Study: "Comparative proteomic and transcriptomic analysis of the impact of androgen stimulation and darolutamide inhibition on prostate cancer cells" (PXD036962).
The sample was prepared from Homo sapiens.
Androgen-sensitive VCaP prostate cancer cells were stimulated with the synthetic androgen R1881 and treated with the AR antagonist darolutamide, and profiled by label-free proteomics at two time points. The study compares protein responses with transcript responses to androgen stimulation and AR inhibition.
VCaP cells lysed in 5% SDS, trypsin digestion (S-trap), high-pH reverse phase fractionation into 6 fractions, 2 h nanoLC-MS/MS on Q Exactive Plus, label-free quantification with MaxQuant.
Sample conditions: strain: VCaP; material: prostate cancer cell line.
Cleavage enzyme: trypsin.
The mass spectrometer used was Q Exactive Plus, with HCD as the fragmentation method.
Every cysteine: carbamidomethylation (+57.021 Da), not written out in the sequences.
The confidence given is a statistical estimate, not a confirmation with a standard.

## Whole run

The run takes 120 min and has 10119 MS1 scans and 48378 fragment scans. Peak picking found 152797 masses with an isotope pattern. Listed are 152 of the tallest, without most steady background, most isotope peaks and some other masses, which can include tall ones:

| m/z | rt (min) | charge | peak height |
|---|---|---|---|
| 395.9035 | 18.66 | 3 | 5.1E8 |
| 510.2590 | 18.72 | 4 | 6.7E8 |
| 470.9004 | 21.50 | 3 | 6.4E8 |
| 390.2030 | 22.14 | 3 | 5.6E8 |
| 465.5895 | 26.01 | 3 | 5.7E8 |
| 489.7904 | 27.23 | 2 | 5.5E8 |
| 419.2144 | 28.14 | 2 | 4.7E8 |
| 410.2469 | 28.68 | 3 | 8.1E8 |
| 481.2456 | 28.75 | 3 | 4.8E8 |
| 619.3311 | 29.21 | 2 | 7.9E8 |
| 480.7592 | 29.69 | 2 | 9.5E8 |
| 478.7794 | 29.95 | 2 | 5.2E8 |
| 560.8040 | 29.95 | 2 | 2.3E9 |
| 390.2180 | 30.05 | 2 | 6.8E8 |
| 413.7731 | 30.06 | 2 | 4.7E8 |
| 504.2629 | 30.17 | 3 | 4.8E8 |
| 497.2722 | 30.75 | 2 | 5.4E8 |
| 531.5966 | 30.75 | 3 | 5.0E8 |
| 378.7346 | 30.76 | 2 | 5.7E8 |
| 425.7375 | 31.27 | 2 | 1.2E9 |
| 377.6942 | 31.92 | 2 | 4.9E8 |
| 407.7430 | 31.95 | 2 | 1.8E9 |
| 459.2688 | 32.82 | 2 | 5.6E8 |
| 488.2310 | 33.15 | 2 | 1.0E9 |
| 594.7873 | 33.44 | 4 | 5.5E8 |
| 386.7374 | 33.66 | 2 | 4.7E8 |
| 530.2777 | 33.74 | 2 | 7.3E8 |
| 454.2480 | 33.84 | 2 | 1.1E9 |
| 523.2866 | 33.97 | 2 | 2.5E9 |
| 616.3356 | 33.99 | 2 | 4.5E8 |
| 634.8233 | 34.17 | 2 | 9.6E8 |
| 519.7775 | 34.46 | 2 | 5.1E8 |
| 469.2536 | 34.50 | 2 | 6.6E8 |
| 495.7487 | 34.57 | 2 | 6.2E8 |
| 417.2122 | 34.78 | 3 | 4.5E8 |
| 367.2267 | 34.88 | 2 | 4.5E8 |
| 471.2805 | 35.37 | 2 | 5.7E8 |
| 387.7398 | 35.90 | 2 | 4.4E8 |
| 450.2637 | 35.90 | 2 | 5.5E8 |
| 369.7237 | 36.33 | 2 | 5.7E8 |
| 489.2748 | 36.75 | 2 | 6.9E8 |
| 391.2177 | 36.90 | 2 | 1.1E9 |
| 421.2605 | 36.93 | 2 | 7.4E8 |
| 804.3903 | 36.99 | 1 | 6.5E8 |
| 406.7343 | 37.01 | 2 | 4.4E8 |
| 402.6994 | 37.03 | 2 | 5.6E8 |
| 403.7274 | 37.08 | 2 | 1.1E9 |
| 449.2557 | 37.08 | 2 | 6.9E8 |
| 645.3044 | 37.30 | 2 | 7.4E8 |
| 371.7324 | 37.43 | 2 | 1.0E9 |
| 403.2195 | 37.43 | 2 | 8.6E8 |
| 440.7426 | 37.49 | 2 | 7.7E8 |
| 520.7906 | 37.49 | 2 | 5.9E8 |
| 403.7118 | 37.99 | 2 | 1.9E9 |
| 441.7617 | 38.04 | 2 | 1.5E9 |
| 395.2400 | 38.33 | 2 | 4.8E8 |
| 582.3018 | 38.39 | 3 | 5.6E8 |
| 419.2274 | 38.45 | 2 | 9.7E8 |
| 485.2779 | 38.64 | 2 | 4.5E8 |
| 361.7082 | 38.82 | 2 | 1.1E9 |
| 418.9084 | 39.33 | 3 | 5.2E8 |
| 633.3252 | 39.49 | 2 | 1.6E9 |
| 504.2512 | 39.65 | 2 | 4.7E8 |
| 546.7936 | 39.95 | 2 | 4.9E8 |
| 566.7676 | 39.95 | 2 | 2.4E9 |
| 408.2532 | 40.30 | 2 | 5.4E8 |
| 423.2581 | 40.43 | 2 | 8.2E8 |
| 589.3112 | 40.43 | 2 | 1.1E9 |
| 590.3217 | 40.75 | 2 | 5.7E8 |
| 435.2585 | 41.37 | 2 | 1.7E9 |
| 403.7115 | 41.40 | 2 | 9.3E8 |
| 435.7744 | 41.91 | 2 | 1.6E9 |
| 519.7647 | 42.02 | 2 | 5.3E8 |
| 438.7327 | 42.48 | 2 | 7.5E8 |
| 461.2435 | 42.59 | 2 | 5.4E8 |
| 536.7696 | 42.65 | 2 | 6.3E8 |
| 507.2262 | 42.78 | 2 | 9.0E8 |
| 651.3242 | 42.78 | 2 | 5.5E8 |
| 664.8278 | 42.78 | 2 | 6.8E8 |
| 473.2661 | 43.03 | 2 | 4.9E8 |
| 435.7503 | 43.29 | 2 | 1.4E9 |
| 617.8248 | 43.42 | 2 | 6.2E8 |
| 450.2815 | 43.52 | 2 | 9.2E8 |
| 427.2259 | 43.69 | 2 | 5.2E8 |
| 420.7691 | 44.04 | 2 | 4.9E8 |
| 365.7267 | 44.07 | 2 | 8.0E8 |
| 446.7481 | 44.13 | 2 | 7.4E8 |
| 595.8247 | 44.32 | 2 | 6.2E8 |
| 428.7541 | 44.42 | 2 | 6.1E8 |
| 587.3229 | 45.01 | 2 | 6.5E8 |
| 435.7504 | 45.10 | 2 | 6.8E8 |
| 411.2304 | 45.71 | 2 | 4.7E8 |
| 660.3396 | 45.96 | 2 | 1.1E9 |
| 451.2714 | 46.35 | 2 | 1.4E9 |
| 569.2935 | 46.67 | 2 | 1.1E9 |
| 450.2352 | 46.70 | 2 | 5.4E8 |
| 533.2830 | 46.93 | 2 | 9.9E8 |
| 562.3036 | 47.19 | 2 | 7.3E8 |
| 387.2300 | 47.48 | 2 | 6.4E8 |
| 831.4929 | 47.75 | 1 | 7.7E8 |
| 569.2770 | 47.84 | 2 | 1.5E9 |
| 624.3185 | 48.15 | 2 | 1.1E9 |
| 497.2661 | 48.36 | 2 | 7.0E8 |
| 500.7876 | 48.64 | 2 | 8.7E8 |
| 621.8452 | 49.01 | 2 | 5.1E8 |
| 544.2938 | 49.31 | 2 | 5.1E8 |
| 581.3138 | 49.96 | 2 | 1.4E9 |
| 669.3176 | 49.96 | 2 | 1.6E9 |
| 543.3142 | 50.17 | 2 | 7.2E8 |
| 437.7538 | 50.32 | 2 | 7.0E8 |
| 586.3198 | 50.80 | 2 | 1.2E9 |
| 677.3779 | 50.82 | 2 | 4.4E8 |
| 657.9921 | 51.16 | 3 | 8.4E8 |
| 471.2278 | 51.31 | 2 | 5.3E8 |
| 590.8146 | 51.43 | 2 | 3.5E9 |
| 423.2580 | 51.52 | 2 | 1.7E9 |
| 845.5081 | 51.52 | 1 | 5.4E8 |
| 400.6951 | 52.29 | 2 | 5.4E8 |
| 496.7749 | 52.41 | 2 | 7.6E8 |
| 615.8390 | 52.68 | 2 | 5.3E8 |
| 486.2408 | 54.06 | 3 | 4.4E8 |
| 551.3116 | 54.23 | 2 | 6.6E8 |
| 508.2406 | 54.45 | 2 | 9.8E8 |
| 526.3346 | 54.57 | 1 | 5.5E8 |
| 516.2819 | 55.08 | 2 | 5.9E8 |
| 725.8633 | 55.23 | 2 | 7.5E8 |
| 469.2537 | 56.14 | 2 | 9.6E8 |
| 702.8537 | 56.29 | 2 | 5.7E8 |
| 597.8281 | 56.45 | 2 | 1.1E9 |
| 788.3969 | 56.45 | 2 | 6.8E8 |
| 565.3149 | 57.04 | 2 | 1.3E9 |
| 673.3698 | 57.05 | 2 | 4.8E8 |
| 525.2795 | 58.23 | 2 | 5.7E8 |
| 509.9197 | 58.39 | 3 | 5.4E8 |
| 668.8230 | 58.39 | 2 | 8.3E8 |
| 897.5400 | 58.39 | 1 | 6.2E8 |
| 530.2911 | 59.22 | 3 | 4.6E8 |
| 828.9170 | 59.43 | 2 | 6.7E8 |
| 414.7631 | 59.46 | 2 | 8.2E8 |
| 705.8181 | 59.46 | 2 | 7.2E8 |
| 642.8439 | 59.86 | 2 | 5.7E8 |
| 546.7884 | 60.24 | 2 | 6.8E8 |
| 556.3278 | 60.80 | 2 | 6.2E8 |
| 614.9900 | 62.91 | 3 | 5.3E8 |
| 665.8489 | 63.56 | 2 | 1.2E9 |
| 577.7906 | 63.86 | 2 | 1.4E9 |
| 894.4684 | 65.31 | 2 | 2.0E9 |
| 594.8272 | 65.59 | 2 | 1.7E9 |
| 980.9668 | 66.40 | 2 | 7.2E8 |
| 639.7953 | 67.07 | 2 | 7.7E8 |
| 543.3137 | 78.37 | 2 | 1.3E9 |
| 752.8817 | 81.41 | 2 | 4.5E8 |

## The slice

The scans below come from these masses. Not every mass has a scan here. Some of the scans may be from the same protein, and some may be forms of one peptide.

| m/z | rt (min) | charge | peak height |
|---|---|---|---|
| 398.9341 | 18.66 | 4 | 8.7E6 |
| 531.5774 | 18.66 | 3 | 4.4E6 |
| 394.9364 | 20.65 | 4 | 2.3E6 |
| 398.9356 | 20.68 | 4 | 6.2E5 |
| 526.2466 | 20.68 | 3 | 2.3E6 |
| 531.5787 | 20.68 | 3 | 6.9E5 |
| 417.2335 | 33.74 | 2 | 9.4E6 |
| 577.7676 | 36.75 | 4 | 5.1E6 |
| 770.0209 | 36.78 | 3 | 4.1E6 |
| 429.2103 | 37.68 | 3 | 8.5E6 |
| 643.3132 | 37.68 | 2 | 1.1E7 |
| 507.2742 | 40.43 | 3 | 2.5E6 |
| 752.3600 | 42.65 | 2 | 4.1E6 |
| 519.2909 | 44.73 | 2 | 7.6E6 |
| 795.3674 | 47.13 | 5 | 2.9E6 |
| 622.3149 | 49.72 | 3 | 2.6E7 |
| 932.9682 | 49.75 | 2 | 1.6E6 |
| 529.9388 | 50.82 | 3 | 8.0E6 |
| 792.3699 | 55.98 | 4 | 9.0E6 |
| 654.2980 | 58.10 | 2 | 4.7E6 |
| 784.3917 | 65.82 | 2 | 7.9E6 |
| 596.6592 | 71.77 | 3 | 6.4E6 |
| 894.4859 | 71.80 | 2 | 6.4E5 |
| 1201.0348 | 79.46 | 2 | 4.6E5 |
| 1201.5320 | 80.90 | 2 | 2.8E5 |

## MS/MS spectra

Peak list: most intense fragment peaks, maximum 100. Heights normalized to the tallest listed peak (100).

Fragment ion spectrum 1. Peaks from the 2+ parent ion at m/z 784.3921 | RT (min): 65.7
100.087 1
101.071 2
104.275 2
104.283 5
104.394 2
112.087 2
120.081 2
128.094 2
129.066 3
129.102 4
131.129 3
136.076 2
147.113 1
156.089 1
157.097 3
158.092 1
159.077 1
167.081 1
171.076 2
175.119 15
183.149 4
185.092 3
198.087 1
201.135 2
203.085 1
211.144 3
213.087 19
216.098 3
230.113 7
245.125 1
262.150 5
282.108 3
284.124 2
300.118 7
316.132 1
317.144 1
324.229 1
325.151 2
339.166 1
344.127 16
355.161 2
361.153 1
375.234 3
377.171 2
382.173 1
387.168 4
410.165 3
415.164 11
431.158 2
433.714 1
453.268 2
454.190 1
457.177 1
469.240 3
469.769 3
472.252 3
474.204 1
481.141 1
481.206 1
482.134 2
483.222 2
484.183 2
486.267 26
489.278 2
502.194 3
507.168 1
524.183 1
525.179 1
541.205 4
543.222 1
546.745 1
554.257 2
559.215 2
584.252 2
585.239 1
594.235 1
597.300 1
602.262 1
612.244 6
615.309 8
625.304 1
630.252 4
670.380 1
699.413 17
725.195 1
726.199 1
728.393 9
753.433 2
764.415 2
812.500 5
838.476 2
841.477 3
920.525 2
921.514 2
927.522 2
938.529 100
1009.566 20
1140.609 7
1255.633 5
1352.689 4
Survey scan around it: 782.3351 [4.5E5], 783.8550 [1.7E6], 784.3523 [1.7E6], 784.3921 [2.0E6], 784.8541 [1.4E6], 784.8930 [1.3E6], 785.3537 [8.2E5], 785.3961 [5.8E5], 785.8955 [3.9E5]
Ions assigned: 175.119: y1, 486.267: y4, 615.309: y5, 728.393: y6, 841.477: y7, 938.529: y8, 469.769: y8^2+, 1009.566: y9, 1140.609: y10, 1255.633: y11, 1352.689: y12, 129.066: b2, 216.098: b3, 559.215: b6, 630.252: b7, 158.092: y1-NH3, 469.240: y4-NH3, 597.300: y5-H2O, 920.525: y8-H2O, 198.087: b3-H2O, 410.165: b5-H2O, 541.205: b6-H2O, 612.244: b7-H2O, 101.071: a2, 602.262: a7, 157.097: int SP-CO, 159.077: int AS, 167.081: int SP-H2O, 183.149: int PI-CO, 185.092: int SP, 203.085: int MA, 211.144: int PI, 213.087: int PD, 282.108: int SPD-H2O, 300.118: int SPD, 324.229: int PIL, 344.127: int PDM, 415.164: int PDMA, 431.158: int SPDM, 453.268: int PILE, 625.304: int PDMAPI, 112.087: imm. R-NH3
Potential peptides:
- GASPDMAPILEPVDR: 0.99

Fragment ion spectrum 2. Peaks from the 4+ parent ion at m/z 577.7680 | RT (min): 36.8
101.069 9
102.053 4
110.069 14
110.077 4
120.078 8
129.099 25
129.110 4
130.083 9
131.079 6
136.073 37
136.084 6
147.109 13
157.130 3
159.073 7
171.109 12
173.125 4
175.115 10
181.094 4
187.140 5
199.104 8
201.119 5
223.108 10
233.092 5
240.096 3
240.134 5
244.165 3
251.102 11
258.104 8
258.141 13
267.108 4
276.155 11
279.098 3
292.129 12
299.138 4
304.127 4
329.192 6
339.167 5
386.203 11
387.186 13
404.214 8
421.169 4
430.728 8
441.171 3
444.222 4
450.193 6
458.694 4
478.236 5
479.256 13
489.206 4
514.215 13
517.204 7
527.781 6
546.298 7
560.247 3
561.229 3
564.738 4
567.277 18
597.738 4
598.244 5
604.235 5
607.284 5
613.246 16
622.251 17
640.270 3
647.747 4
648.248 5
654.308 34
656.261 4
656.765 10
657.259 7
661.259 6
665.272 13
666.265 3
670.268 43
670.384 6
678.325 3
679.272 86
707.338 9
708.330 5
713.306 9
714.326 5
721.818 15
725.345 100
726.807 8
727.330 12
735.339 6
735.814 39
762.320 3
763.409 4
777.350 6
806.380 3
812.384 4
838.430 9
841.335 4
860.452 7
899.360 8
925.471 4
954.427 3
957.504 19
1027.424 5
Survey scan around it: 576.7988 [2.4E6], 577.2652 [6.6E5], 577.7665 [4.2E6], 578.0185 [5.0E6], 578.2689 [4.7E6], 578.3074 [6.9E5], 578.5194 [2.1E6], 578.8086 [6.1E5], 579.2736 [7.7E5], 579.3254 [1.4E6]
Ions assigned: 276.155: y2, 404.214: y3, 567.277: y4, 654.308: y5, 725.345: y6, 838.430: y7, 251.102: b2, 517.204: b4, 604.235: b5, 661.259: b6, 899.360: b8, 1027.424: b9, 514.215: b9^2+, 622.251: b11^2+, 679.272: b12^2+, 735.814: b13^2+, 386.203: y3-H2O, 387.186: y3-NH3, 707.338: y6-H2O, 233.092: b2-H2O, 613.246: b11-H2O^2+, 670.268: b12-H2O^2+, 726.807: b13-H2O^2+, 223.108: a2, 489.206: a4, 267.108: int EH, 292.129: int YQ, 421.169: int YQE, 441.171: int SEHS
Potential peptides:
- YSEHSGTHQESNLIASYQEK: 0.99

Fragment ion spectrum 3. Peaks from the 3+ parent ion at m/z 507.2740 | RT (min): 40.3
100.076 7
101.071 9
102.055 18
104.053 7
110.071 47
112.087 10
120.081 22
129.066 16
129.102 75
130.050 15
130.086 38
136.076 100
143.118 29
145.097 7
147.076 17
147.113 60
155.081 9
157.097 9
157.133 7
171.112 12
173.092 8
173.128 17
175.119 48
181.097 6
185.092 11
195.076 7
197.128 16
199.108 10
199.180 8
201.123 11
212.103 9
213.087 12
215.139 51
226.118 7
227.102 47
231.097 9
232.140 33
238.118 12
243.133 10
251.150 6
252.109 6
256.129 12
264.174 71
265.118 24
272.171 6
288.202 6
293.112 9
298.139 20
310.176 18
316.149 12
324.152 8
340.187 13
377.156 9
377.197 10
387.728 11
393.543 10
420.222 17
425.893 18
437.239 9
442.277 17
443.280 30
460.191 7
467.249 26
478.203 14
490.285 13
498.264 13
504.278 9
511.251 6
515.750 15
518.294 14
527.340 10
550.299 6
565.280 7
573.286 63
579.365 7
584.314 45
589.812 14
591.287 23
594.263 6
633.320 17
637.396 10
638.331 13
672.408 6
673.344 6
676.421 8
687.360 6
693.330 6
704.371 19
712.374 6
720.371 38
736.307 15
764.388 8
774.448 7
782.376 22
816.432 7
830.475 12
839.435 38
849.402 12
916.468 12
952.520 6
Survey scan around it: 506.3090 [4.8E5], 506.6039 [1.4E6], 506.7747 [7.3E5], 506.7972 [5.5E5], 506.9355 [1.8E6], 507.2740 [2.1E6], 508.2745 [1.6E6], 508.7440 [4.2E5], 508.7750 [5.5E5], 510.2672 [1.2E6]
Ions assigned: 147.113: y1, 518.294: y5, 839.435: y8, 420.222: y8^2+, 952.520: y9, 589.812: y11^2+, 393.543: y11^3+, 638.331: y12^2+, 425.893: y12^3+, 243.133: b2, 340.187: b3, 437.239: b4, 129.102: y1-H2O, 130.086: y1-NH3, 102.055: a1, 215.139: a2, 110.071: imm. H
Potential peptides:
- ELPPEIPSHSANVK picked at isotope +2: 0.99

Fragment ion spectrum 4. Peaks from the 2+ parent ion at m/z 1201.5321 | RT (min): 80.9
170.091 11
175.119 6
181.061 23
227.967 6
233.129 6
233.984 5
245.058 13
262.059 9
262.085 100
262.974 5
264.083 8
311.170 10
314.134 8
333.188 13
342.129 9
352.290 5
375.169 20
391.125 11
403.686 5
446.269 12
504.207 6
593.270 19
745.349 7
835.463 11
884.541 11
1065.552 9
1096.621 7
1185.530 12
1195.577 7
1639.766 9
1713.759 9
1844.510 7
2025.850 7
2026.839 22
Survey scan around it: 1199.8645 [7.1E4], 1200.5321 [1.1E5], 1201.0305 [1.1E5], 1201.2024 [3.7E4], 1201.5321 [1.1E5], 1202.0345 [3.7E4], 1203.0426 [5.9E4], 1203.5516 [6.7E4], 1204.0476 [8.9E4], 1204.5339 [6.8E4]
Ions assigned: 175.119: y1, 333.188: y3, 446.269: y4, 835.463: y7, 1065.552: y9, 262.085: b2, 375.169: b3, 245.058: b2-NH3, 311.170: b3-CH4SO, 314.134: int PDT
Potential peptides:
- NM(ox)IPDTEMEEETEFLELGTR picked at isotope +2: 0.90

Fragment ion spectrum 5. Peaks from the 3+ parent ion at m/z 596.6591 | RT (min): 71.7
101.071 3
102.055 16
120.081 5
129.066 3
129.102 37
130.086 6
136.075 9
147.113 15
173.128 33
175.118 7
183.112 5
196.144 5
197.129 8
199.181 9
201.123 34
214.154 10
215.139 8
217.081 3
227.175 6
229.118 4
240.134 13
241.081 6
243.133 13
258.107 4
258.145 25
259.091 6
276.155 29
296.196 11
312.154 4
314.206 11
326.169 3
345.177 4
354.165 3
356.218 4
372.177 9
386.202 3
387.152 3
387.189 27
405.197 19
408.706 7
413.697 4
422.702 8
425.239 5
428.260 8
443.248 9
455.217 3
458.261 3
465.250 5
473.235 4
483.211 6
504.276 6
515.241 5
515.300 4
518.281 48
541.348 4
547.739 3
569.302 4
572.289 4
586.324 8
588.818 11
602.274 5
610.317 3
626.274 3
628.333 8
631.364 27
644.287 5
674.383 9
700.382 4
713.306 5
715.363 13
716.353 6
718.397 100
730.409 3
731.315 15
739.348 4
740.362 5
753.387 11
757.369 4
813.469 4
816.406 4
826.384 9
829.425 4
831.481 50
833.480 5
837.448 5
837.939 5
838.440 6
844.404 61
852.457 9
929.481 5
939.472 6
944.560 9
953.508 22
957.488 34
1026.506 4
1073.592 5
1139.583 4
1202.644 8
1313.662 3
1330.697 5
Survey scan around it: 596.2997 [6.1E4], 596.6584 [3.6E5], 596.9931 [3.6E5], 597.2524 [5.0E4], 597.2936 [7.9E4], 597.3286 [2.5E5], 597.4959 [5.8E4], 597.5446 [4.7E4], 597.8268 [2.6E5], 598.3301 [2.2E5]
Ions assigned: 147.113: y1, 276.155: y2, 405.197: y3, 518.281: y4, 631.364: y5, 718.397: y6, 831.481: y7, 944.560: y8, 1073.592: y9, 1202.644: y10, 1330.697: y11, 837.939: y14^2+, 201.123: b2, 458.261: b4, 586.324: b5, 715.363: b6, 844.404: b7, 422.702: b7^2+, 957.488: b8, 129.102: y1-H2O, 130.086: y1-NH3, 258.145: y2-H2O, 387.189: y3-H2O, 700.382: y6-H2O, 813.469: y7-H2O, 829.425: y14-NH3^2+, 183.112: b2-H2O, 312.154: b3-H2O, 826.384: b7-H2O, 413.697: b7-H2O^2+, 939.472: b8-H2O, 1139.583: b10-H2O, 173.128: a2, 816.406: a7, 199.181: int IL-CO, 215.139: int EI-CO, 217.081: int SE, 227.175: int IL, 241.081: int EE-H2O, 243.133: int EI, 258.107: int QE, 259.091: int EE, 296.196: int ILS-H2O, 314.206: int ILS, 345.177: int SEK, 354.165: int EEI-H2O, 356.218: int EIL, 372.177: int EEI, 386.202: int EKQ, 387.152: int QEE, 443.248: int EILS, 473.235: int SEKQ, 101.071: imm. Q, 102.055: imm. E, 838.440: y14^2+ M+1
Potential peptides:
- ISEKQEEILSILEEK: 0.99

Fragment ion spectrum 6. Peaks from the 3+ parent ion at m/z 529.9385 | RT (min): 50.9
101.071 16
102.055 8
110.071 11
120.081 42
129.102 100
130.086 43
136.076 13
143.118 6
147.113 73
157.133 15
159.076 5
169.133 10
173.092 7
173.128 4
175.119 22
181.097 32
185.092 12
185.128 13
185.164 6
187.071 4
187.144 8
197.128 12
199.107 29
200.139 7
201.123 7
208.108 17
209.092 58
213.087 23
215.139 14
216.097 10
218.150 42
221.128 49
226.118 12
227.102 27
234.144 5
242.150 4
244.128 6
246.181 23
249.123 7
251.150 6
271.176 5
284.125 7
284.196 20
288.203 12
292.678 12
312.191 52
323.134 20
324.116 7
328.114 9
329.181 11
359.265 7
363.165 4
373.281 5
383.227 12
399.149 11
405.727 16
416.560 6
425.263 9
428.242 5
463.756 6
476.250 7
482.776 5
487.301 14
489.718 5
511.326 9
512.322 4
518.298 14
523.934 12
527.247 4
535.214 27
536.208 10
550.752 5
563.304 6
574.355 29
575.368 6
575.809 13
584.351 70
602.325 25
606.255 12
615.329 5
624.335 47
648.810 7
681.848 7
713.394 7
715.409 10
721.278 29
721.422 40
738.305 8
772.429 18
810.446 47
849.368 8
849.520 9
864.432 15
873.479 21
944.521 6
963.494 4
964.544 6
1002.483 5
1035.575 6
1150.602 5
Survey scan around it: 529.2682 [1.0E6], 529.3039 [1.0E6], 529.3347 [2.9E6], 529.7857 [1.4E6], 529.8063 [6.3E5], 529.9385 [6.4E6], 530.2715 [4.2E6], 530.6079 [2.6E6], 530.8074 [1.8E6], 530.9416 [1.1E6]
Ions assigned: 147.113: y1, 246.181: y2, 359.265: y3, 574.355: y5, 721.422: y6, 849.520: y7, 425.263: y7^2+, 964.544: y8, 482.776: y8^2+, 1035.575: y9, 518.298: y9^2+, 1150.602: y10, 575.809: y10^2+, 624.335: y11^2+, 416.560: y11^3+, 681.848: y12^2+, 226.118: b2, 129.102: y1-H2O, 130.086: y1-NH3, 615.329: y11-H2O^2+, 208.108: b2-H2O, 209.092: b2-NH3, 323.134: b3-H2O, 324.116: b3-NH3, 535.214: b5-H2O, 606.255: b6-H2O, 721.278: b7-H2O, 849.368: b8-H2O, 101.071: a1, 523.934: p-H2O^3+, 284.125: int PDA, 328.114: int DPD, 329.181: int SQL, 363.165: int FSQ, 399.149: int DPDA, 476.250: int FSQL, 527.247: int PDADK, 120.081: imm. F
Potential peptides:
- QPDPDADKFSQLVK: 0.99

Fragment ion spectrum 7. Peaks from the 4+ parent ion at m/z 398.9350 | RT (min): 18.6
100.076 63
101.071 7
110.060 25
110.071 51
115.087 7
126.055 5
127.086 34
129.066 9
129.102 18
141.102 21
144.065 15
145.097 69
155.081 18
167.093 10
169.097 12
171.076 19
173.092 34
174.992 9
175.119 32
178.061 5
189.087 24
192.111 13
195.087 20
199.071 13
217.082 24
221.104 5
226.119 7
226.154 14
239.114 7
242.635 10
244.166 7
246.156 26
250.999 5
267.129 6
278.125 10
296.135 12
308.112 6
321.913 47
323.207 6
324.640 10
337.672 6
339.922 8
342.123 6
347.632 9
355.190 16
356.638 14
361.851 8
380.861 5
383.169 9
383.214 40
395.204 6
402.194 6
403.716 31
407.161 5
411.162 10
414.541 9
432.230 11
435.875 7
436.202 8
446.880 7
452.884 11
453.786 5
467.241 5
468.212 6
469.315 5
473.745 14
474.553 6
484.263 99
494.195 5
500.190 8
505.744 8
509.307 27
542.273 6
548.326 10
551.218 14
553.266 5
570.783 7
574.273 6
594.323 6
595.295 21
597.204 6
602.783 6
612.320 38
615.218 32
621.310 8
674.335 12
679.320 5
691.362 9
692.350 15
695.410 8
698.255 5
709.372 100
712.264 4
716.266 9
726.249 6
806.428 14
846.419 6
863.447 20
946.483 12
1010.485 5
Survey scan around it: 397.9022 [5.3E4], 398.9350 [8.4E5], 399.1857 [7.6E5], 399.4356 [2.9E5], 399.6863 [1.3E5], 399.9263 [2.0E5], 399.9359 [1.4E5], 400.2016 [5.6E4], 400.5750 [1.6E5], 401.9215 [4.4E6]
Ions assigned: 175.119: y1, 246.156: y2, 383.214: y3, 192.111: y3^2+, 484.263: y4, 242.635: y4^2+, 612.320: y5, 709.372: y6, 355.190: y6^2+, 806.428: y7, 403.716: y7^2+, 863.447: y8, 432.230: y8^2+, 1010.485: y9, 505.744: y9^2+, 574.273: y10^2+, 602.783: y11^2+, 402.194: y11^3+, 435.875: y12^3+, 173.092: b2, 595.295: y5-NH3, 691.362: y6-H2O, 692.350: y6-NH3, 395.204: y7-NH3^2+, 846.419: y8-NH3, 946.483: y9-CH4SO, 473.745: y9-CH4SO^2+, 542.273: y10-CH4SO^2+, 570.783: y11-CH4SO^2+, 155.081: b2-H2O, 712.264: b7-H2O, 356.638: b7-H2O^2+, 145.097: a2, 167.093: int GH-CO, 189.087: int TD-CO, 195.087: int GH, 199.071: int TD-H2O, 217.082: int TD, 221.104: int TH-H2O, 226.119: int PQ, 239.114: int TH, 278.125: int TGH-H2O, 296.135: int TGH, 342.123: int GHM(ox), 411.162: int DTGH, 101.071: imm. Q, 110.071: imm. H
Potential peptides:
- ATDTGHM(ox)GPPQTHAR: 0.99

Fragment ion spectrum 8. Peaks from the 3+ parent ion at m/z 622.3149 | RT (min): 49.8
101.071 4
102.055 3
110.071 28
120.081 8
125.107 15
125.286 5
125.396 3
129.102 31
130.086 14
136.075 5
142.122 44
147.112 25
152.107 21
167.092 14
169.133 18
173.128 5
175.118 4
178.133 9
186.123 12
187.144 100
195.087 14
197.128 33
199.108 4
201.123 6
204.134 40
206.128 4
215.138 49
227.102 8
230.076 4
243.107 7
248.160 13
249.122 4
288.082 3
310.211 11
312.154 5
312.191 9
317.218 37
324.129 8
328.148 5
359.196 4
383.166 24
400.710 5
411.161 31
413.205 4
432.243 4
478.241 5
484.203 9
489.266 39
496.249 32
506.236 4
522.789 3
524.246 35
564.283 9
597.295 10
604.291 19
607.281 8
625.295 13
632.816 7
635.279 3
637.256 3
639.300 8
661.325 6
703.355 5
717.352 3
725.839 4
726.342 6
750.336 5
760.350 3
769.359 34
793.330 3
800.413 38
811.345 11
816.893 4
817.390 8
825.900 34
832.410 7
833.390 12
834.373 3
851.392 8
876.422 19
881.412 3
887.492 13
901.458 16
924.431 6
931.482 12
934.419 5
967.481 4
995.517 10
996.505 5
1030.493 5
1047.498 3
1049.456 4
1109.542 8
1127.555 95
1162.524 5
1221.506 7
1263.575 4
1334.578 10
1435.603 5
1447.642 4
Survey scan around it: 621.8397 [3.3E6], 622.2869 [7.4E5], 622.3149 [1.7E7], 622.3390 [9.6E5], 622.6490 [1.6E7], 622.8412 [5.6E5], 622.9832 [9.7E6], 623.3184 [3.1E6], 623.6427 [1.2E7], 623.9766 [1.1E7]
Ions assigned: 147.112: y1, 204.134: y2, 317.218: y3, 432.243: y4, 489.266: y5, 604.291: y6, 703.355: y7, 800.413: y8, 400.710: y8^2+, 901.458: y9, 1030.493: y10, 1127.555: y11, 564.283: y11^2+, 632.816: y12^2+, 661.325: y13^2+, 725.839: y14^2+, 769.359: y15^2+, 825.900: y16^2+, 876.422: y17^2+, 215.138: b2, 717.352: b14^2+, 129.102: y1-H2O, 130.086: y1-NH3, 186.123: y2-H2O, 1109.542: y11-H2O, 760.350: y15-H2O^2+, 816.893: y16-H2O^2+, 817.390: y16-NH3^2+, 197.128: b2-H2O, 310.211: b3-H2O, 1047.498: b10-H2O, 187.144: a2, 167.092: int GH-CO, 173.128: int LS-CO, 195.087: int GH, 199.108: int TP, 201.123: int LS, 227.102: int PE, 288.082: int DGD, 312.154: int PVD, 324.129: int EGH, 328.148: int PET, 411.161: int SEGH, 413.205: int TPVD, 484.203: int PVDGD, 639.300: int PETPVD, 102.055: imm. E, 110.071: imm. H, 726.342: y14^2+ M+1
Potential peptides:
- LTLSEGHPETPVDGDLGK: 0.99

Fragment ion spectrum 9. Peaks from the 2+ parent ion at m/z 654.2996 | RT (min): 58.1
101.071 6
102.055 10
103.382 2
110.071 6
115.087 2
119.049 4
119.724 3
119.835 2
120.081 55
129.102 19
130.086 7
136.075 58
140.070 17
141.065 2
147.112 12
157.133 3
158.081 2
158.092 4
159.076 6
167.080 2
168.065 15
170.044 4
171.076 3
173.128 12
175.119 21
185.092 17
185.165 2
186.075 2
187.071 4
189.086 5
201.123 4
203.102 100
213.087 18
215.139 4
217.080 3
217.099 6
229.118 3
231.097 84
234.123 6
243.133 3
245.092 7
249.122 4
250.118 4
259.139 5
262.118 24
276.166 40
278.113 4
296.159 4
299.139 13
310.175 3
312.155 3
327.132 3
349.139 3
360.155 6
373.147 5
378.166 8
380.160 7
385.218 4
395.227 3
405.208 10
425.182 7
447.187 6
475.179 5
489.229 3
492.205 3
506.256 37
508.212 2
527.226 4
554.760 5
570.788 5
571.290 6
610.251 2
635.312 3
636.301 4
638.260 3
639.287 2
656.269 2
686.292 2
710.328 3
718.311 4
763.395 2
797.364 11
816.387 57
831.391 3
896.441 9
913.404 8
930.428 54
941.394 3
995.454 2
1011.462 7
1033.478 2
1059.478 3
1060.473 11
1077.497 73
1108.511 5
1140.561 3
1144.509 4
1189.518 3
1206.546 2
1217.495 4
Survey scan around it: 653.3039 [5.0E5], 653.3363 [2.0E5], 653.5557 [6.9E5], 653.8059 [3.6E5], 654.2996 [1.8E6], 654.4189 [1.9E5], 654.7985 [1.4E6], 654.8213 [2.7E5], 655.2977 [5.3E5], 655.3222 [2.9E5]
Ions assigned: 175.119: y1, 276.166: y2, 405.208: y3, 506.256: y4, 816.387: y6, 930.428: y7, 1077.497: y8, 1206.546: y9, 231.097: b2, 378.166: b3, 492.205: b4, 158.092: y1-NH3, 259.139: y2-NH3, 489.229: y4-NH3, 635.312: y5-H2O, 636.301: y5-NH3, 913.404: y7-NH3, 1059.478: y8-H2O, 1060.473: y8-NH3, 1189.518: y9-NH3, 213.087: b2-H2O, 360.155: b3-H2O, 475.179: b4-NH3, 203.102: a2, 234.123: int FN-CO, 249.122: int FT, 250.118: int NY-CO, 262.118: int FN, 278.113: int NY, 425.182: int FNY, 102.055: imm. E, 120.081: imm. F, 136.075: imm. Y
Potential peptides:
- TEFNYFTETR: 0.99

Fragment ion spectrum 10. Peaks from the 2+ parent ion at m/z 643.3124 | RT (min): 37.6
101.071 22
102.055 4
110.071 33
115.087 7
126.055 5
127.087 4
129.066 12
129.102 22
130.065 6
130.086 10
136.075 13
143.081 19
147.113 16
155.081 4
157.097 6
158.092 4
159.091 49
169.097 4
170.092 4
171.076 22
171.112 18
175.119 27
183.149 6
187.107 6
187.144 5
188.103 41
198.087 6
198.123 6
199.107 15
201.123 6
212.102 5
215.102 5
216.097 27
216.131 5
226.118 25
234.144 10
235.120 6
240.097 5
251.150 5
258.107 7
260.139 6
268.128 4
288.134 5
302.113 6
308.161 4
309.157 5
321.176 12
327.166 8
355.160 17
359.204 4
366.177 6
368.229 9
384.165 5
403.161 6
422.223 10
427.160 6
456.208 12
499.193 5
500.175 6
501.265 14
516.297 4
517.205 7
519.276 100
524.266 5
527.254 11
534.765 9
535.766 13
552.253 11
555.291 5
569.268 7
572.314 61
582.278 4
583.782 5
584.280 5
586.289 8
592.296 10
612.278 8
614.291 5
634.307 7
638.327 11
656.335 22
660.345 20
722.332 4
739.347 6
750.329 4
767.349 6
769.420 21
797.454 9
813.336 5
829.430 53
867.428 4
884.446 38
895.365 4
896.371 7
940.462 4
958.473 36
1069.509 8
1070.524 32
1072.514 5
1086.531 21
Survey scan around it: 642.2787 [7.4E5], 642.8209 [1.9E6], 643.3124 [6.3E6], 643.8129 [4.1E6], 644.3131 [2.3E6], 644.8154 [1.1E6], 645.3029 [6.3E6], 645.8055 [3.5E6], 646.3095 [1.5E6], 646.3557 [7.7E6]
Ions assigned: 147.113: y1, 234.144: y2, 321.176: y3, 422.223: y4, 519.276: y5, 260.139: y5^2+, 656.335: y6, 769.420: y7, 884.446: y8, 1070.524: y9, 535.766: y9^2+, 586.289: y10^2+, 216.097: b2, 517.205: b4, 767.349: b6, 129.102: y1-H2O, 130.086: y1-NH3, 216.131: y2-H2O, 501.265: y5-H2O, 638.327: y6-H2O, 527.254: y9-NH3^2+, 198.087: b2-H2O, 384.165: b3-H2O, 499.193: b4-H2O, 500.175: b4-NH3, 612.278: b5-H2O, 188.103: a2, 739.347: a6, 634.307: p-H2O^2+, 171.112: int PT-CO, 199.107: int PT, 235.120: int HP, 251.150: int LH, 288.134: int TW, 302.113: int WN(deam), 366.177: int N(deam)LH, 403.161: int TWN(deam), 552.253: int WN(deam)LH, 110.071: imm. H, 159.091: imm. W
Potential peptides:
- NTWN(deam)LHPTSSK: 0.99

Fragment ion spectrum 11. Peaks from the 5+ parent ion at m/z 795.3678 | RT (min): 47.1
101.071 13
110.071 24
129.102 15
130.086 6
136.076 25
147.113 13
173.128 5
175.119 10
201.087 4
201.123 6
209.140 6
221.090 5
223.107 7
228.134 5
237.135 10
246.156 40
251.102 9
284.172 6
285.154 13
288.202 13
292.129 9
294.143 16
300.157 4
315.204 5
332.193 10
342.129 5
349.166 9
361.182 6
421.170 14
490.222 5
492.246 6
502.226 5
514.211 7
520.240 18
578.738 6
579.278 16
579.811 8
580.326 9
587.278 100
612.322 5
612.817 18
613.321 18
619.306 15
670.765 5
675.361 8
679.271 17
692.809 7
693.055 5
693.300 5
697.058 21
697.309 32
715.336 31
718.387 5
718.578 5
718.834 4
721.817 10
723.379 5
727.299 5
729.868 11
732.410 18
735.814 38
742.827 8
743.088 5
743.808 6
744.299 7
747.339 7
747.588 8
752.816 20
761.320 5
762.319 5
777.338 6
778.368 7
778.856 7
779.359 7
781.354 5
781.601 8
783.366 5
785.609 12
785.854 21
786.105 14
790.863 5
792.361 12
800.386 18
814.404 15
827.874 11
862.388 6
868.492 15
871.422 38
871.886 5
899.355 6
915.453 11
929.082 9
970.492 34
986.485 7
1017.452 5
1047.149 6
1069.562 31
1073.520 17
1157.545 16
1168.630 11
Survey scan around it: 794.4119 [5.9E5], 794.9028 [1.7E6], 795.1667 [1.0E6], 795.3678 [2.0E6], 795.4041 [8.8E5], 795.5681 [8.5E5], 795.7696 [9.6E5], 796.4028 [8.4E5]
Ions assigned: 175.119: y1, 246.156: y2, 361.182: y3, 490.222: y4, 587.278: y5, 294.143: y5^2+, 715.336: y6, 814.404: y7, 915.453: y8, 986.485: y9, 1073.520: y10, 251.102: b2, 899.355: b8, 514.211: b9^2+, 578.738: b10^2+, 679.271: b12^2+, 735.814: b13^2+, 792.361: b14^2+, 827.874: b15^2+, 929.082: b24^3+, 349.166: y6-H2O^2+, 744.299: b7-H2O, 670.765: b12-NH3^2+, 727.299: b13-NH3^2+, 862.388: b16-H2O^2+, 223.107: a2, 342.129: int PED, 421.170: int YQE, 101.071: imm. Q, 110.071: imm. H, 136.076: imm. Y
Potential peptides:
- YSEHSGTHQESNLIASYQEKNEHDISATVQPEDAR picked at isotope +2: 0.85
- YSEHSGTHQESNLIASYQEKN(deam)EHDISATVQPEDAR picked at isotope +1: 0.10
The extra dalton could be deamidation or an isotope peak.

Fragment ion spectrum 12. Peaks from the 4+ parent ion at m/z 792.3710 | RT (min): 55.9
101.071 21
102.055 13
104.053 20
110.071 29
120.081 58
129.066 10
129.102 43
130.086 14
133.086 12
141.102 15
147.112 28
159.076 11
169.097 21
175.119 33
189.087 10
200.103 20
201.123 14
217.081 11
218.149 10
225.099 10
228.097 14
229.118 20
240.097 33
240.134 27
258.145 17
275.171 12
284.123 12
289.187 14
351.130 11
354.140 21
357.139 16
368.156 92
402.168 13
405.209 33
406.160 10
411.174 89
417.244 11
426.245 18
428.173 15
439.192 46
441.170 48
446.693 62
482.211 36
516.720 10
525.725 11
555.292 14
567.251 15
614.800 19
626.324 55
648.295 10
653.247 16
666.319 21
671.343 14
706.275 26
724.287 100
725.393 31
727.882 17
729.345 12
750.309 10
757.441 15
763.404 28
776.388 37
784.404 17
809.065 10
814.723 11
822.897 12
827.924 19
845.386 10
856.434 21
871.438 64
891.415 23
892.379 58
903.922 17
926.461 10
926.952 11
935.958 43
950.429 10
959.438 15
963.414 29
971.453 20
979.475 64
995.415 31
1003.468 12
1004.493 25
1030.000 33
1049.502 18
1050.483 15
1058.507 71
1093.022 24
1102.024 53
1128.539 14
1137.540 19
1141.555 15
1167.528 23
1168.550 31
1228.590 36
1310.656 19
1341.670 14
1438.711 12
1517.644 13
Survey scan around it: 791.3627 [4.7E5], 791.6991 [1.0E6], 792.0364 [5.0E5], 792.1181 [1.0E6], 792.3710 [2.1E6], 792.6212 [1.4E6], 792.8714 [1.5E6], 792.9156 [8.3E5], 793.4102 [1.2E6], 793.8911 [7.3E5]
Ions assigned: 175.119: y1, 405.209: y3, 648.295: y5, 776.388: y6, 891.415: y7, 1004.493: y8, 1141.555: y9, 1228.590: y10, 614.800: y10^2+, 1341.670: y11, 671.343: y11^2+, 727.882: y12^2+, 763.404: y13^2+, 827.924: y14^2+, 871.438: y15^2+, 935.958: y16^2+, 979.475: y17^2+, 1030.000: y18^2+, 1058.507: y19^2+, 1102.024: y20^2+, 1137.540: y21^2+, 814.723: y23^3+, 217.081: b2, 354.140: b3, 441.170: b4, 653.247: b6, 724.287: b7, 411.174: b8^2+, 892.379: b9, 446.693: b9^2+, 963.414: b10, 482.211: b10^2+, 525.725: b11^2+, 926.952: y16-H2O^2+, 1049.502: y19-H2O^2+, 1093.022: y20-H2O^2+, 1128.539: y21-H2O^2+, 706.275: b7-H2O, 402.168: b8-H2O^2+, 516.720: b11-H2O^2+, 189.087: a2, 141.102: int AP-CO, 159.076: int AS, 169.097: int AP, 201.123: int IS, 225.099: int HS, 229.118: int LD, 240.134: int APA, 284.123: int PDA, 101.071: imm. Q, 102.055: imm. E, 110.071: imm. H
Potential peptides:
- DTHSPDAPAASGTSESEALISHLDKQDTER picked at isotope +1: 0.99

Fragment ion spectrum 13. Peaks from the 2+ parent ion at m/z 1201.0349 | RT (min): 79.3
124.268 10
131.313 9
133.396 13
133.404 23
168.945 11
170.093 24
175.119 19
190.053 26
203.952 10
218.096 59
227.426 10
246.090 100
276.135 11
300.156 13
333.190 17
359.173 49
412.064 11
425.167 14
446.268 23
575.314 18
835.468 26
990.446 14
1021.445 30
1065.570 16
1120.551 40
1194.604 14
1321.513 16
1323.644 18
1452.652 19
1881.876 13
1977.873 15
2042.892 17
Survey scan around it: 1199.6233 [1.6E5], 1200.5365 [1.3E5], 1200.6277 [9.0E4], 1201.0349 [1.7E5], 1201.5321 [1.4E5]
Ions assigned: 175.119: y1, 333.190: y3, 446.268: y4, 575.314: y5, 835.468: y7, 1065.570: y9, 1194.604: y10, 1323.644: y11, 1021.445: y17^2+, 246.090: b2, 359.173: b3, 218.096: a2, 300.156: int ELG
Potential peptides:
- NMIPDTEM(ox)EEETEFLELGTR picked at isotope +1: 0.99

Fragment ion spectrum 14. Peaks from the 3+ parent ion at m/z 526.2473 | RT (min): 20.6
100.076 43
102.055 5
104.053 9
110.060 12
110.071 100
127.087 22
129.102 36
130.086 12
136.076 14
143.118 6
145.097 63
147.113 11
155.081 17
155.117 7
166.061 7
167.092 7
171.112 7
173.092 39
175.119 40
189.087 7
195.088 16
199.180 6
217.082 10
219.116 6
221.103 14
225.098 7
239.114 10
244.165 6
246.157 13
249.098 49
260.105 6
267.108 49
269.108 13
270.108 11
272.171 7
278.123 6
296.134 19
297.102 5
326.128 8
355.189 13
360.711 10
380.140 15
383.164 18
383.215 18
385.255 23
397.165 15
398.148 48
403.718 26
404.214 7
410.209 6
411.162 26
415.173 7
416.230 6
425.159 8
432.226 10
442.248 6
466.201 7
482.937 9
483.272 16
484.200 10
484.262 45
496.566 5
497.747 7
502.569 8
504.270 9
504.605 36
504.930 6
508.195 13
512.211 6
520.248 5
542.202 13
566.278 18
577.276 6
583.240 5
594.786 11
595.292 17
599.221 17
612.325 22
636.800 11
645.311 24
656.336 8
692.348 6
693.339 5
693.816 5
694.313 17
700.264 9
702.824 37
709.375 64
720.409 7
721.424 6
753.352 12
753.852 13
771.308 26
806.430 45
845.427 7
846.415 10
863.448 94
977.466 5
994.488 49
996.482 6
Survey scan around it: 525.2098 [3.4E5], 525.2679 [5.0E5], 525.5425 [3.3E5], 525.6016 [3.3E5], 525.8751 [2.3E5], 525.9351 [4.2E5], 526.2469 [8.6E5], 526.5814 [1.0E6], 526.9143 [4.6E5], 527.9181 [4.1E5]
Relative to scan 7, the neutral mass is about 15.99 Da lighter. Shared peaks include scan 7's y4, y5, y6, y6^2+, y7, y7^2+, y8 and y8^2+. Moved by the same mass, divided by the ion's charge: that scan's y9 to 994.488, y9^2+ to 497.747, y10^2+ to 566.278, y11^2+ to 594.786.
Ions assigned: 175.119: y1, 246.157: y2, 383.215: y3, 484.262: y4, 612.325: y5, 709.375: y6, 355.189: y6^2+, 806.430: y7, 403.718: y7^2+, 863.448: y8, 432.226: y8^2+, 994.488: y9, 497.747: y9^2+, 566.278: y10^2+, 594.786: y11^2+, 645.311: y12^2+, 702.824: y13^2+, 753.352: y14^2+, 502.569: y14^3+, 173.092: b2, 583.240: b6, 771.308: b8, 595.292: y5-NH3, 692.348: y6-NH3, 845.427: y8-H2O, 846.415: y8-NH3, 977.466: y9-NH3, 636.800: y12-NH3^2+, 693.816: y13-H2O^2+, 694.313: y13-NH3^2+, 155.081: b2-H2O, 270.108: b3-H2O, 145.097: a2, 520.248: p-H2O^3+, 167.092: int GH-CO, 189.087: int TD-CO, 195.088: int GH, 217.082: int TD, 221.103: int TH-H2O, 239.114: int TH, 269.108: int HM, 278.123: int TGH-H2O, 296.134: int TGH, 326.128: int GHM, 411.162: int DTGH, 104.053: imm. M, 110.071: imm. H, 753.852: y14^2+ M+1
Potential peptides:
- ATDTGHMGPPQTHAR: 0.99

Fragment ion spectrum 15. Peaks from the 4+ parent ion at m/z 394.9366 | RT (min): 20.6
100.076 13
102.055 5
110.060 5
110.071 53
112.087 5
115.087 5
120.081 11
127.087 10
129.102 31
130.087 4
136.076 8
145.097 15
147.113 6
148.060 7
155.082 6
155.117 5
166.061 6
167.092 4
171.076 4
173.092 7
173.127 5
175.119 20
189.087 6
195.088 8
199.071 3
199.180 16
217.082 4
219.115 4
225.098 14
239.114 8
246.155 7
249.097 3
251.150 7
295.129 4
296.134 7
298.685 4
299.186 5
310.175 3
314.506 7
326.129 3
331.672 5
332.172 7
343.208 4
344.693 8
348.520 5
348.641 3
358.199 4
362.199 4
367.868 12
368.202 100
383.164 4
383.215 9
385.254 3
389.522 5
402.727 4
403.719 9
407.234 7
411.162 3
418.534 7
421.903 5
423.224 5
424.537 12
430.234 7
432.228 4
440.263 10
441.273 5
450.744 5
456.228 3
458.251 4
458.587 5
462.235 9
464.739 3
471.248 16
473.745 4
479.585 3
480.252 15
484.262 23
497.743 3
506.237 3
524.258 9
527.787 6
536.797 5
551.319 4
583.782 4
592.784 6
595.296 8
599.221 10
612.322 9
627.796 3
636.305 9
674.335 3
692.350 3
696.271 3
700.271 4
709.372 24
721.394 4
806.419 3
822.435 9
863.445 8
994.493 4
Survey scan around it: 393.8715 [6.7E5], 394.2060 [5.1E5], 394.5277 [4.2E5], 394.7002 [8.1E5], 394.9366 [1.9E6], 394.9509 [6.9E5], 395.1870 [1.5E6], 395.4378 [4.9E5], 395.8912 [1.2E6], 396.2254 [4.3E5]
Same neutral mass as scan 14, at another charge and at about the same time. Shared peaks include that scan's y5, y6, y7, y7^2+, y8, y8^2+, y9 and y9^2+.
Ions assigned: 175.119: y1, 246.155: y2, 383.215: y3, 484.262: y4, 612.322: y5, 709.372: y6, 806.419: y7, 403.719: y7^2+, 863.445: y8, 432.228: y8^2+, 994.493: y9, 497.743: y9^2+, 332.172: y9^3+, 173.092: b2, 595.296: y5-NH3, 692.350: y6-NH3, 423.224: y8-H2O^2+, 636.305: y12-H2O^2+, 155.082: b2-H2O, 696.271: b7-H2O, 348.641: b7-H2O^2+, 145.097: a2, 296.134: int TGH, 326.129: int GHM, 411.162: int DTGH, 110.071: imm. H, 112.087: imm. R-NH3
Potential peptides:
- ATDTGHMGPPQTHAR: 0.99

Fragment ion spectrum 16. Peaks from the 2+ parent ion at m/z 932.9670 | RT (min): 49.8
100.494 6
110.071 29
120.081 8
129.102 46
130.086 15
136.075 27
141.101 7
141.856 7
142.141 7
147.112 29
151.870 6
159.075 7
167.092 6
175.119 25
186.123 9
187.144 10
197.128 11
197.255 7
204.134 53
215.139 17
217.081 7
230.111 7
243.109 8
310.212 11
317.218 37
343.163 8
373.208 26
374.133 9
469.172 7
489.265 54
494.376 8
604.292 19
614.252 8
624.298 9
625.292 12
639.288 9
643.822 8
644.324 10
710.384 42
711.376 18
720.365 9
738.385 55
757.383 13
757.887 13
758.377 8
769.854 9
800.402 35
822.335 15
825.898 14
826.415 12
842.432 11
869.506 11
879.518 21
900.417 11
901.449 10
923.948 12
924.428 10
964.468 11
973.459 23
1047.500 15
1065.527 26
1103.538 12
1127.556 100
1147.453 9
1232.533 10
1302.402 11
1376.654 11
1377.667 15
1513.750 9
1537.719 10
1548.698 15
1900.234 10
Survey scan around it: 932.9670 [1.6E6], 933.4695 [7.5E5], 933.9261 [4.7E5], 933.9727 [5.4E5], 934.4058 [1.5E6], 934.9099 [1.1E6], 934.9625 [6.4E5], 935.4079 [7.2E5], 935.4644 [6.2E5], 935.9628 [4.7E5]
The same neutral mass as scan 8, in a different charge state and at about the same time. The peaks in common include scan 8's y2, y3, y5, y6, y8, y9, y11 and y16^2+.
Ions assigned: 147.112: y1, 204.134: y2, 317.218: y3, 489.265: y5, 604.292: y6, 800.402: y8, 901.449: y9, 1127.556: y11, 1537.719: y15, 825.898: y16^2+, 215.139: b2, 738.385: b7, 964.468: b9, 1065.527: b10, 1376.654: b13, 1548.698: b15, 129.102: y1-H2O, 130.086: y1-NH3, 186.123: y2-H2O, 624.298: y12-NH3^2+, 197.128: b2-H2O, 310.212: b3-H2O, 720.365: b7-H2O, 1047.500: b10-H2O, 187.144: a2, 710.384: a7, 923.948: p-H2O^2+, 217.081: int SE, 343.163: int GDLG, 110.071: imm. H, 1377.667: b13 M+1
Potential peptides:
- LTLSEGHPETPVDGDLGK: 0.99

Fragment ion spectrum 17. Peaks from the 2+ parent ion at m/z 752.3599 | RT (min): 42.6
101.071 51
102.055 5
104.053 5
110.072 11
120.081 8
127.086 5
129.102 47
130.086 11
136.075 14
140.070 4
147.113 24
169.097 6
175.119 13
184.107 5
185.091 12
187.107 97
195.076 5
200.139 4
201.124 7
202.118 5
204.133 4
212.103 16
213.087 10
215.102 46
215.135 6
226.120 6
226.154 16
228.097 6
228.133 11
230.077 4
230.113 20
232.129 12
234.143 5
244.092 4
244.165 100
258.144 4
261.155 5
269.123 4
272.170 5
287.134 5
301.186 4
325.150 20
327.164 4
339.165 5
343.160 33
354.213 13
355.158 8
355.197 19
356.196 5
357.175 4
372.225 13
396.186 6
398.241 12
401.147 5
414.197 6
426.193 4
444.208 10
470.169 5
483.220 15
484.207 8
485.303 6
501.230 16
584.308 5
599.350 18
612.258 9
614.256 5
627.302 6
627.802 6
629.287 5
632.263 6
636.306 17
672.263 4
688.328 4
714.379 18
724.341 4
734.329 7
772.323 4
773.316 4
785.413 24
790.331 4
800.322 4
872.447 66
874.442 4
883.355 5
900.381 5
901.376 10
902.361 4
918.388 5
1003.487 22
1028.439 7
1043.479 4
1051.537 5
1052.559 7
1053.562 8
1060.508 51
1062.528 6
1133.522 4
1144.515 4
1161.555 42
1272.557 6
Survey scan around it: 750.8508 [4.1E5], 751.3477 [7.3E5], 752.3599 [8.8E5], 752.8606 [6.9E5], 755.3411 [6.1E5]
Ions assigned: 147.113: y1, 244.165: y2, 372.225: y3, 485.303: y4, 599.350: y5, 714.379: y6, 785.413: y7, 872.447: y8, 1003.487: y9, 1060.508: y10, 1161.555: y11, 215.102: b2, 343.160: b3, 444.208: b4, 501.230: b5, 790.331: b8, 129.102: y1-H2O, 130.086: y1-NH3, 226.154: y2-H2O, 354.213: y3-H2O, 355.197: y3-NH3, 1043.479: y10-NH3, 636.306: y12-H2O^2+, 325.150: b3-H2O, 426.193: b4-H2O, 483.220: b5-H2O, 484.207: b5-NH3, 614.256: b6-H2O, 772.323: b8-H2O, 773.316: b8-NH3, 187.107: a2, 200.139: int VQ-CO, 202.118: int QT-CO, 212.103: int QT-H2O, 226.120: int QP, 228.133: int VQ, 230.077: int DN, 230.113: int QT, 269.123: int QTG-H2O, 287.134: int QTG, 414.197: int ADNL, 101.071: imm. Q, 104.053: imm. M
Potential peptides:
- DVQTGMSADNLQPK: 0.99

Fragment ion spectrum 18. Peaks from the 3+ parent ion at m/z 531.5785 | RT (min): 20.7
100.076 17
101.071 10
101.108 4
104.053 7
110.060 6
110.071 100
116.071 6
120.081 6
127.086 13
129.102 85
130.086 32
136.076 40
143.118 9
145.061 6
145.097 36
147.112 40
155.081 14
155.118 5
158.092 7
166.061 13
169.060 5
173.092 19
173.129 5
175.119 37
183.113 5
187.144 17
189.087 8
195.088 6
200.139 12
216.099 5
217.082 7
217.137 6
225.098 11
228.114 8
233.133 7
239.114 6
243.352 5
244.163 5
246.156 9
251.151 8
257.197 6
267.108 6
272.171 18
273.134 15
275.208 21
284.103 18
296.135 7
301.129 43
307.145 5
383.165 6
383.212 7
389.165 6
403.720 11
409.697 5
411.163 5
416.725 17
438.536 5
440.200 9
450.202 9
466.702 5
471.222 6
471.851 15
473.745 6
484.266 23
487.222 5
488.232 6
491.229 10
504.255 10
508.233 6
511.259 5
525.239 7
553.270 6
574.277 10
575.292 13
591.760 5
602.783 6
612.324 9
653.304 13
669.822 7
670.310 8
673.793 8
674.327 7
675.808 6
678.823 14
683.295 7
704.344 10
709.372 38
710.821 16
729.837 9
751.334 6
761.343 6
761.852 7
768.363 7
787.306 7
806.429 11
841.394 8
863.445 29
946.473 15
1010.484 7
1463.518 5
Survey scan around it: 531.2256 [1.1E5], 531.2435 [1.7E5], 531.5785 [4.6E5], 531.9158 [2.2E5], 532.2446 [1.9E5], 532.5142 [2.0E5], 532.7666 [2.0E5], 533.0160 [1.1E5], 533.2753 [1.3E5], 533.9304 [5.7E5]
Same neutral mass as scan 7, in a different charge state, but 2 min later. Shared peaks include scan 7's y5, y6, y7, y7^2+, y8, y9, y10^2+ and y11^2+.
Ions assigned: 175.119: y1, 246.156: y2, 383.212: y3, 484.266: y4, 612.324: y5, 709.372: y6, 806.429: y7, 403.720: y7^2+, 863.445: y8, 1010.484: y9, 574.277: y10^2+, 602.783: y11^2+, 653.304: y12^2+, 710.821: y13^2+, 761.343: y14^2+, 173.092: b2, 389.165: b4, 787.306: b8, 158.092: y1-NH3, 678.823: y13-CH4SO^2+, 155.081: b2-H2O, 145.097: a2, 296.135: int TGH, 411.163: int DTGH, 101.071: imm. Q, 104.053: imm. M, 110.071: imm. H
Potential peptides:
- ATDTGHM(ox)GPPQTHAR: 0.99

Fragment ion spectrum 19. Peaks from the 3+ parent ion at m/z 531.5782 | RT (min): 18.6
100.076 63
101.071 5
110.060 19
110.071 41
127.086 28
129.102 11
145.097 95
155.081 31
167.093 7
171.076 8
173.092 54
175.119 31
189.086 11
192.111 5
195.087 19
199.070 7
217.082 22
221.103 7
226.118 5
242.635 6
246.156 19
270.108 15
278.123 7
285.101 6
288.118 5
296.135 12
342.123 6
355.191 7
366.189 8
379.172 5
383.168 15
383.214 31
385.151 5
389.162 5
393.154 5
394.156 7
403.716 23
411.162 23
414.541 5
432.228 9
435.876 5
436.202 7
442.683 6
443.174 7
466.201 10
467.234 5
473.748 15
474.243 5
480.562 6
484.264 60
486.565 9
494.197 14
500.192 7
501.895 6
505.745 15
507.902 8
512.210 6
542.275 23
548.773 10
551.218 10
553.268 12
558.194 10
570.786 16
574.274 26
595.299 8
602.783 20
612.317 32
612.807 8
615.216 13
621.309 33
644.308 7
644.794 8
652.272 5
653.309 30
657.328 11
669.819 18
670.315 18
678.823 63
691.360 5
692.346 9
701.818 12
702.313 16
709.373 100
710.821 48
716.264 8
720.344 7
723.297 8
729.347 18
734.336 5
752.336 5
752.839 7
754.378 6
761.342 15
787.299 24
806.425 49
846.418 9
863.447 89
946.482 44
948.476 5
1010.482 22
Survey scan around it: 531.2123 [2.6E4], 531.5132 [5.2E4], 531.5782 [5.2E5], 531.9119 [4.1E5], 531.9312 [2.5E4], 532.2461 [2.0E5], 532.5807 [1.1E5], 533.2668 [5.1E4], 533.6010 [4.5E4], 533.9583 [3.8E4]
Same precursor as scan 18, but 2 min earlier. Recurring here: scan 18's y7^2+, y8, y9, y10^2+, y11^2+, y12^2+, y13^2+ and y14^2+.
Ions assigned: 175.119: y1, 246.156: y2, 383.214: y3, 192.111: y3^2+, 484.264: y4, 242.635: y4^2+, 612.317: y5, 709.373: y6, 355.191: y6^2+, 806.425: y7, 403.716: y7^2+, 863.447: y8, 432.228: y8^2+, 1010.482: y9, 505.745: y9^2+, 574.274: y10^2+, 602.783: y11^2+, 653.309: y12^2+, 435.876: y12^3+, 710.821: y13^2+, 761.342: y14^2+, 507.902: y14^3+, 173.092: b2, 288.118: b3, 389.162: b4, 787.299: b8, 394.156: b8^2+, 442.683: b9^2+, 366.189: y3-NH3, 467.234: y4-NH3, 595.299: y5-NH3, 691.360: y6-H2O, 692.346: y6-NH3, 846.418: y8-NH3, 946.482: y9-CH4SO, 473.748: y9-CH4SO^2+, 542.275: y10-CH4SO^2+, 570.786: y11-CH4SO^2+, 621.309: y12-CH4SO^2+, 644.308: y12-H2O^2+, 644.794: y12-NH3^2+, 678.823: y13-CH4SO^2+, 701.818: y13-H2O^2+, 702.313: y13-NH3^2+, 729.347: y14-CH4SO^2+, 752.336: y14-H2O^2+, 752.839: y14-NH3^2+, 155.081: b2-H2O, 270.108: b3-H2O, 385.151: b8-H2O^2+, 145.097: a2, 167.093: int GH-CO, 189.086: int TD-CO, 195.087: int GH, 199.070: int TD-H2O, 217.082: int TD, 226.118: int PQ, 278.123: int TGH-H2O, 285.101: int HM(ox), 296.135: int TGH, 342.123: int GHM(ox), 411.162: int DTGH, 101.071: imm. Q, 110.071: imm. H
Potential peptides:
- ATDTGHM(ox)GPPQTHAR: 0.99

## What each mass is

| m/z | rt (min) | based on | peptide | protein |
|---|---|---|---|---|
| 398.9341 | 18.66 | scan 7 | ATDTGHM(ox)GPPQTHAR | PRUNE2 |
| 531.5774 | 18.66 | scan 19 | ATDTGHM(ox)GPPQTHAR | PRUNE2 |
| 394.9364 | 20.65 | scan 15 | ATDTGHMGPPQTHAR | PRUNE2 |
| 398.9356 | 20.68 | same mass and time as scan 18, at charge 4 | ATDTGHM(ox)GPPQTHAR | PRUNE2 |
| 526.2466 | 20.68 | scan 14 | ATDTGHMGPPQTHAR | PRUNE2 |
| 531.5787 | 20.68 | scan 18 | ATDTGHM(ox)GPPQTHAR | PRUNE2 |
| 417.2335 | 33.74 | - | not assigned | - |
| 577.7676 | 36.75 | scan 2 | YSEHSGTHQESNLIASYQEK | PRUNE2 |
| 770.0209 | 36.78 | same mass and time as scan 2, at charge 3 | YSEHSGTHQESNLIASYQEK | PRUNE2 |
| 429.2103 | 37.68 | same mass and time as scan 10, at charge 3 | NTWN(deam)LHPTSSK | PRUNE2 |
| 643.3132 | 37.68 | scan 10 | NTWN(deam)LHPTSSK | PRUNE2 |
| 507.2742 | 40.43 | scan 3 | ELPPEIPSHSANVK picked at isotope +2 | PRUNE2 |
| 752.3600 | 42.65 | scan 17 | DVQTGMSADNLQPK | PRUNE2 |
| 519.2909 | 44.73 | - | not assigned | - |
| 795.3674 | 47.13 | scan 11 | YSEHSGTHQESNLIASYQEKNEHDISATVQPEDAR picked at isotope +2 | PRUNE2 |
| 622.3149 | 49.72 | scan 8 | LTLSEGHPETPVDGDLGK | PRUNE2 |
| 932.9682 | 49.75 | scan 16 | LTLSEGHPETPVDGDLGK | PRUNE2 |
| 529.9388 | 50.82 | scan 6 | QPDPDADKFSQLVK | PRUNE2 |
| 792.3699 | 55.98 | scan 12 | DTHSPDAPAASGTSESEALISHLDKQDTER picked at isotope +1 | PRUNE2 |
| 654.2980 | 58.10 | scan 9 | TEFNYFTETR | PRUNE2 |
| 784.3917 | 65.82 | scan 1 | GASPDMAPILEPVDR | PRUNE2 |
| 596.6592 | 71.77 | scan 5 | ISEKQEEILSILEEK | PRUNE2 |
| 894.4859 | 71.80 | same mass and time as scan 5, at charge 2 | ISEKQEEILSILEEK | PRUNE2 |
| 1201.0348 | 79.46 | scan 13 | NMIPDTEM(ox)EEETEFLELGTR picked at isotope +1 | PRUNE2 |
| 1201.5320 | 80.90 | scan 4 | NM(ox)IPDTEMEEETEFLELGTR picked at isotope +2 | PRUNE2 |

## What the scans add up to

- Scans 1, 2, 3, 4, 5, 6, 7, 8, 9, 10, 11, 12, 13, 14, 15, 16, 17, 18 and 19: 13 peptides of Protein prune homolog 2 (PRUNE2, Q8WUY3). These scans cover residues 64-73, 184-198, 638-652, 814-824, 1247-1290, 1414-1427, 1645-1679, 1914-1927, 2209-2223, 2322-2339 and 2734-2753 of its 3088 residues.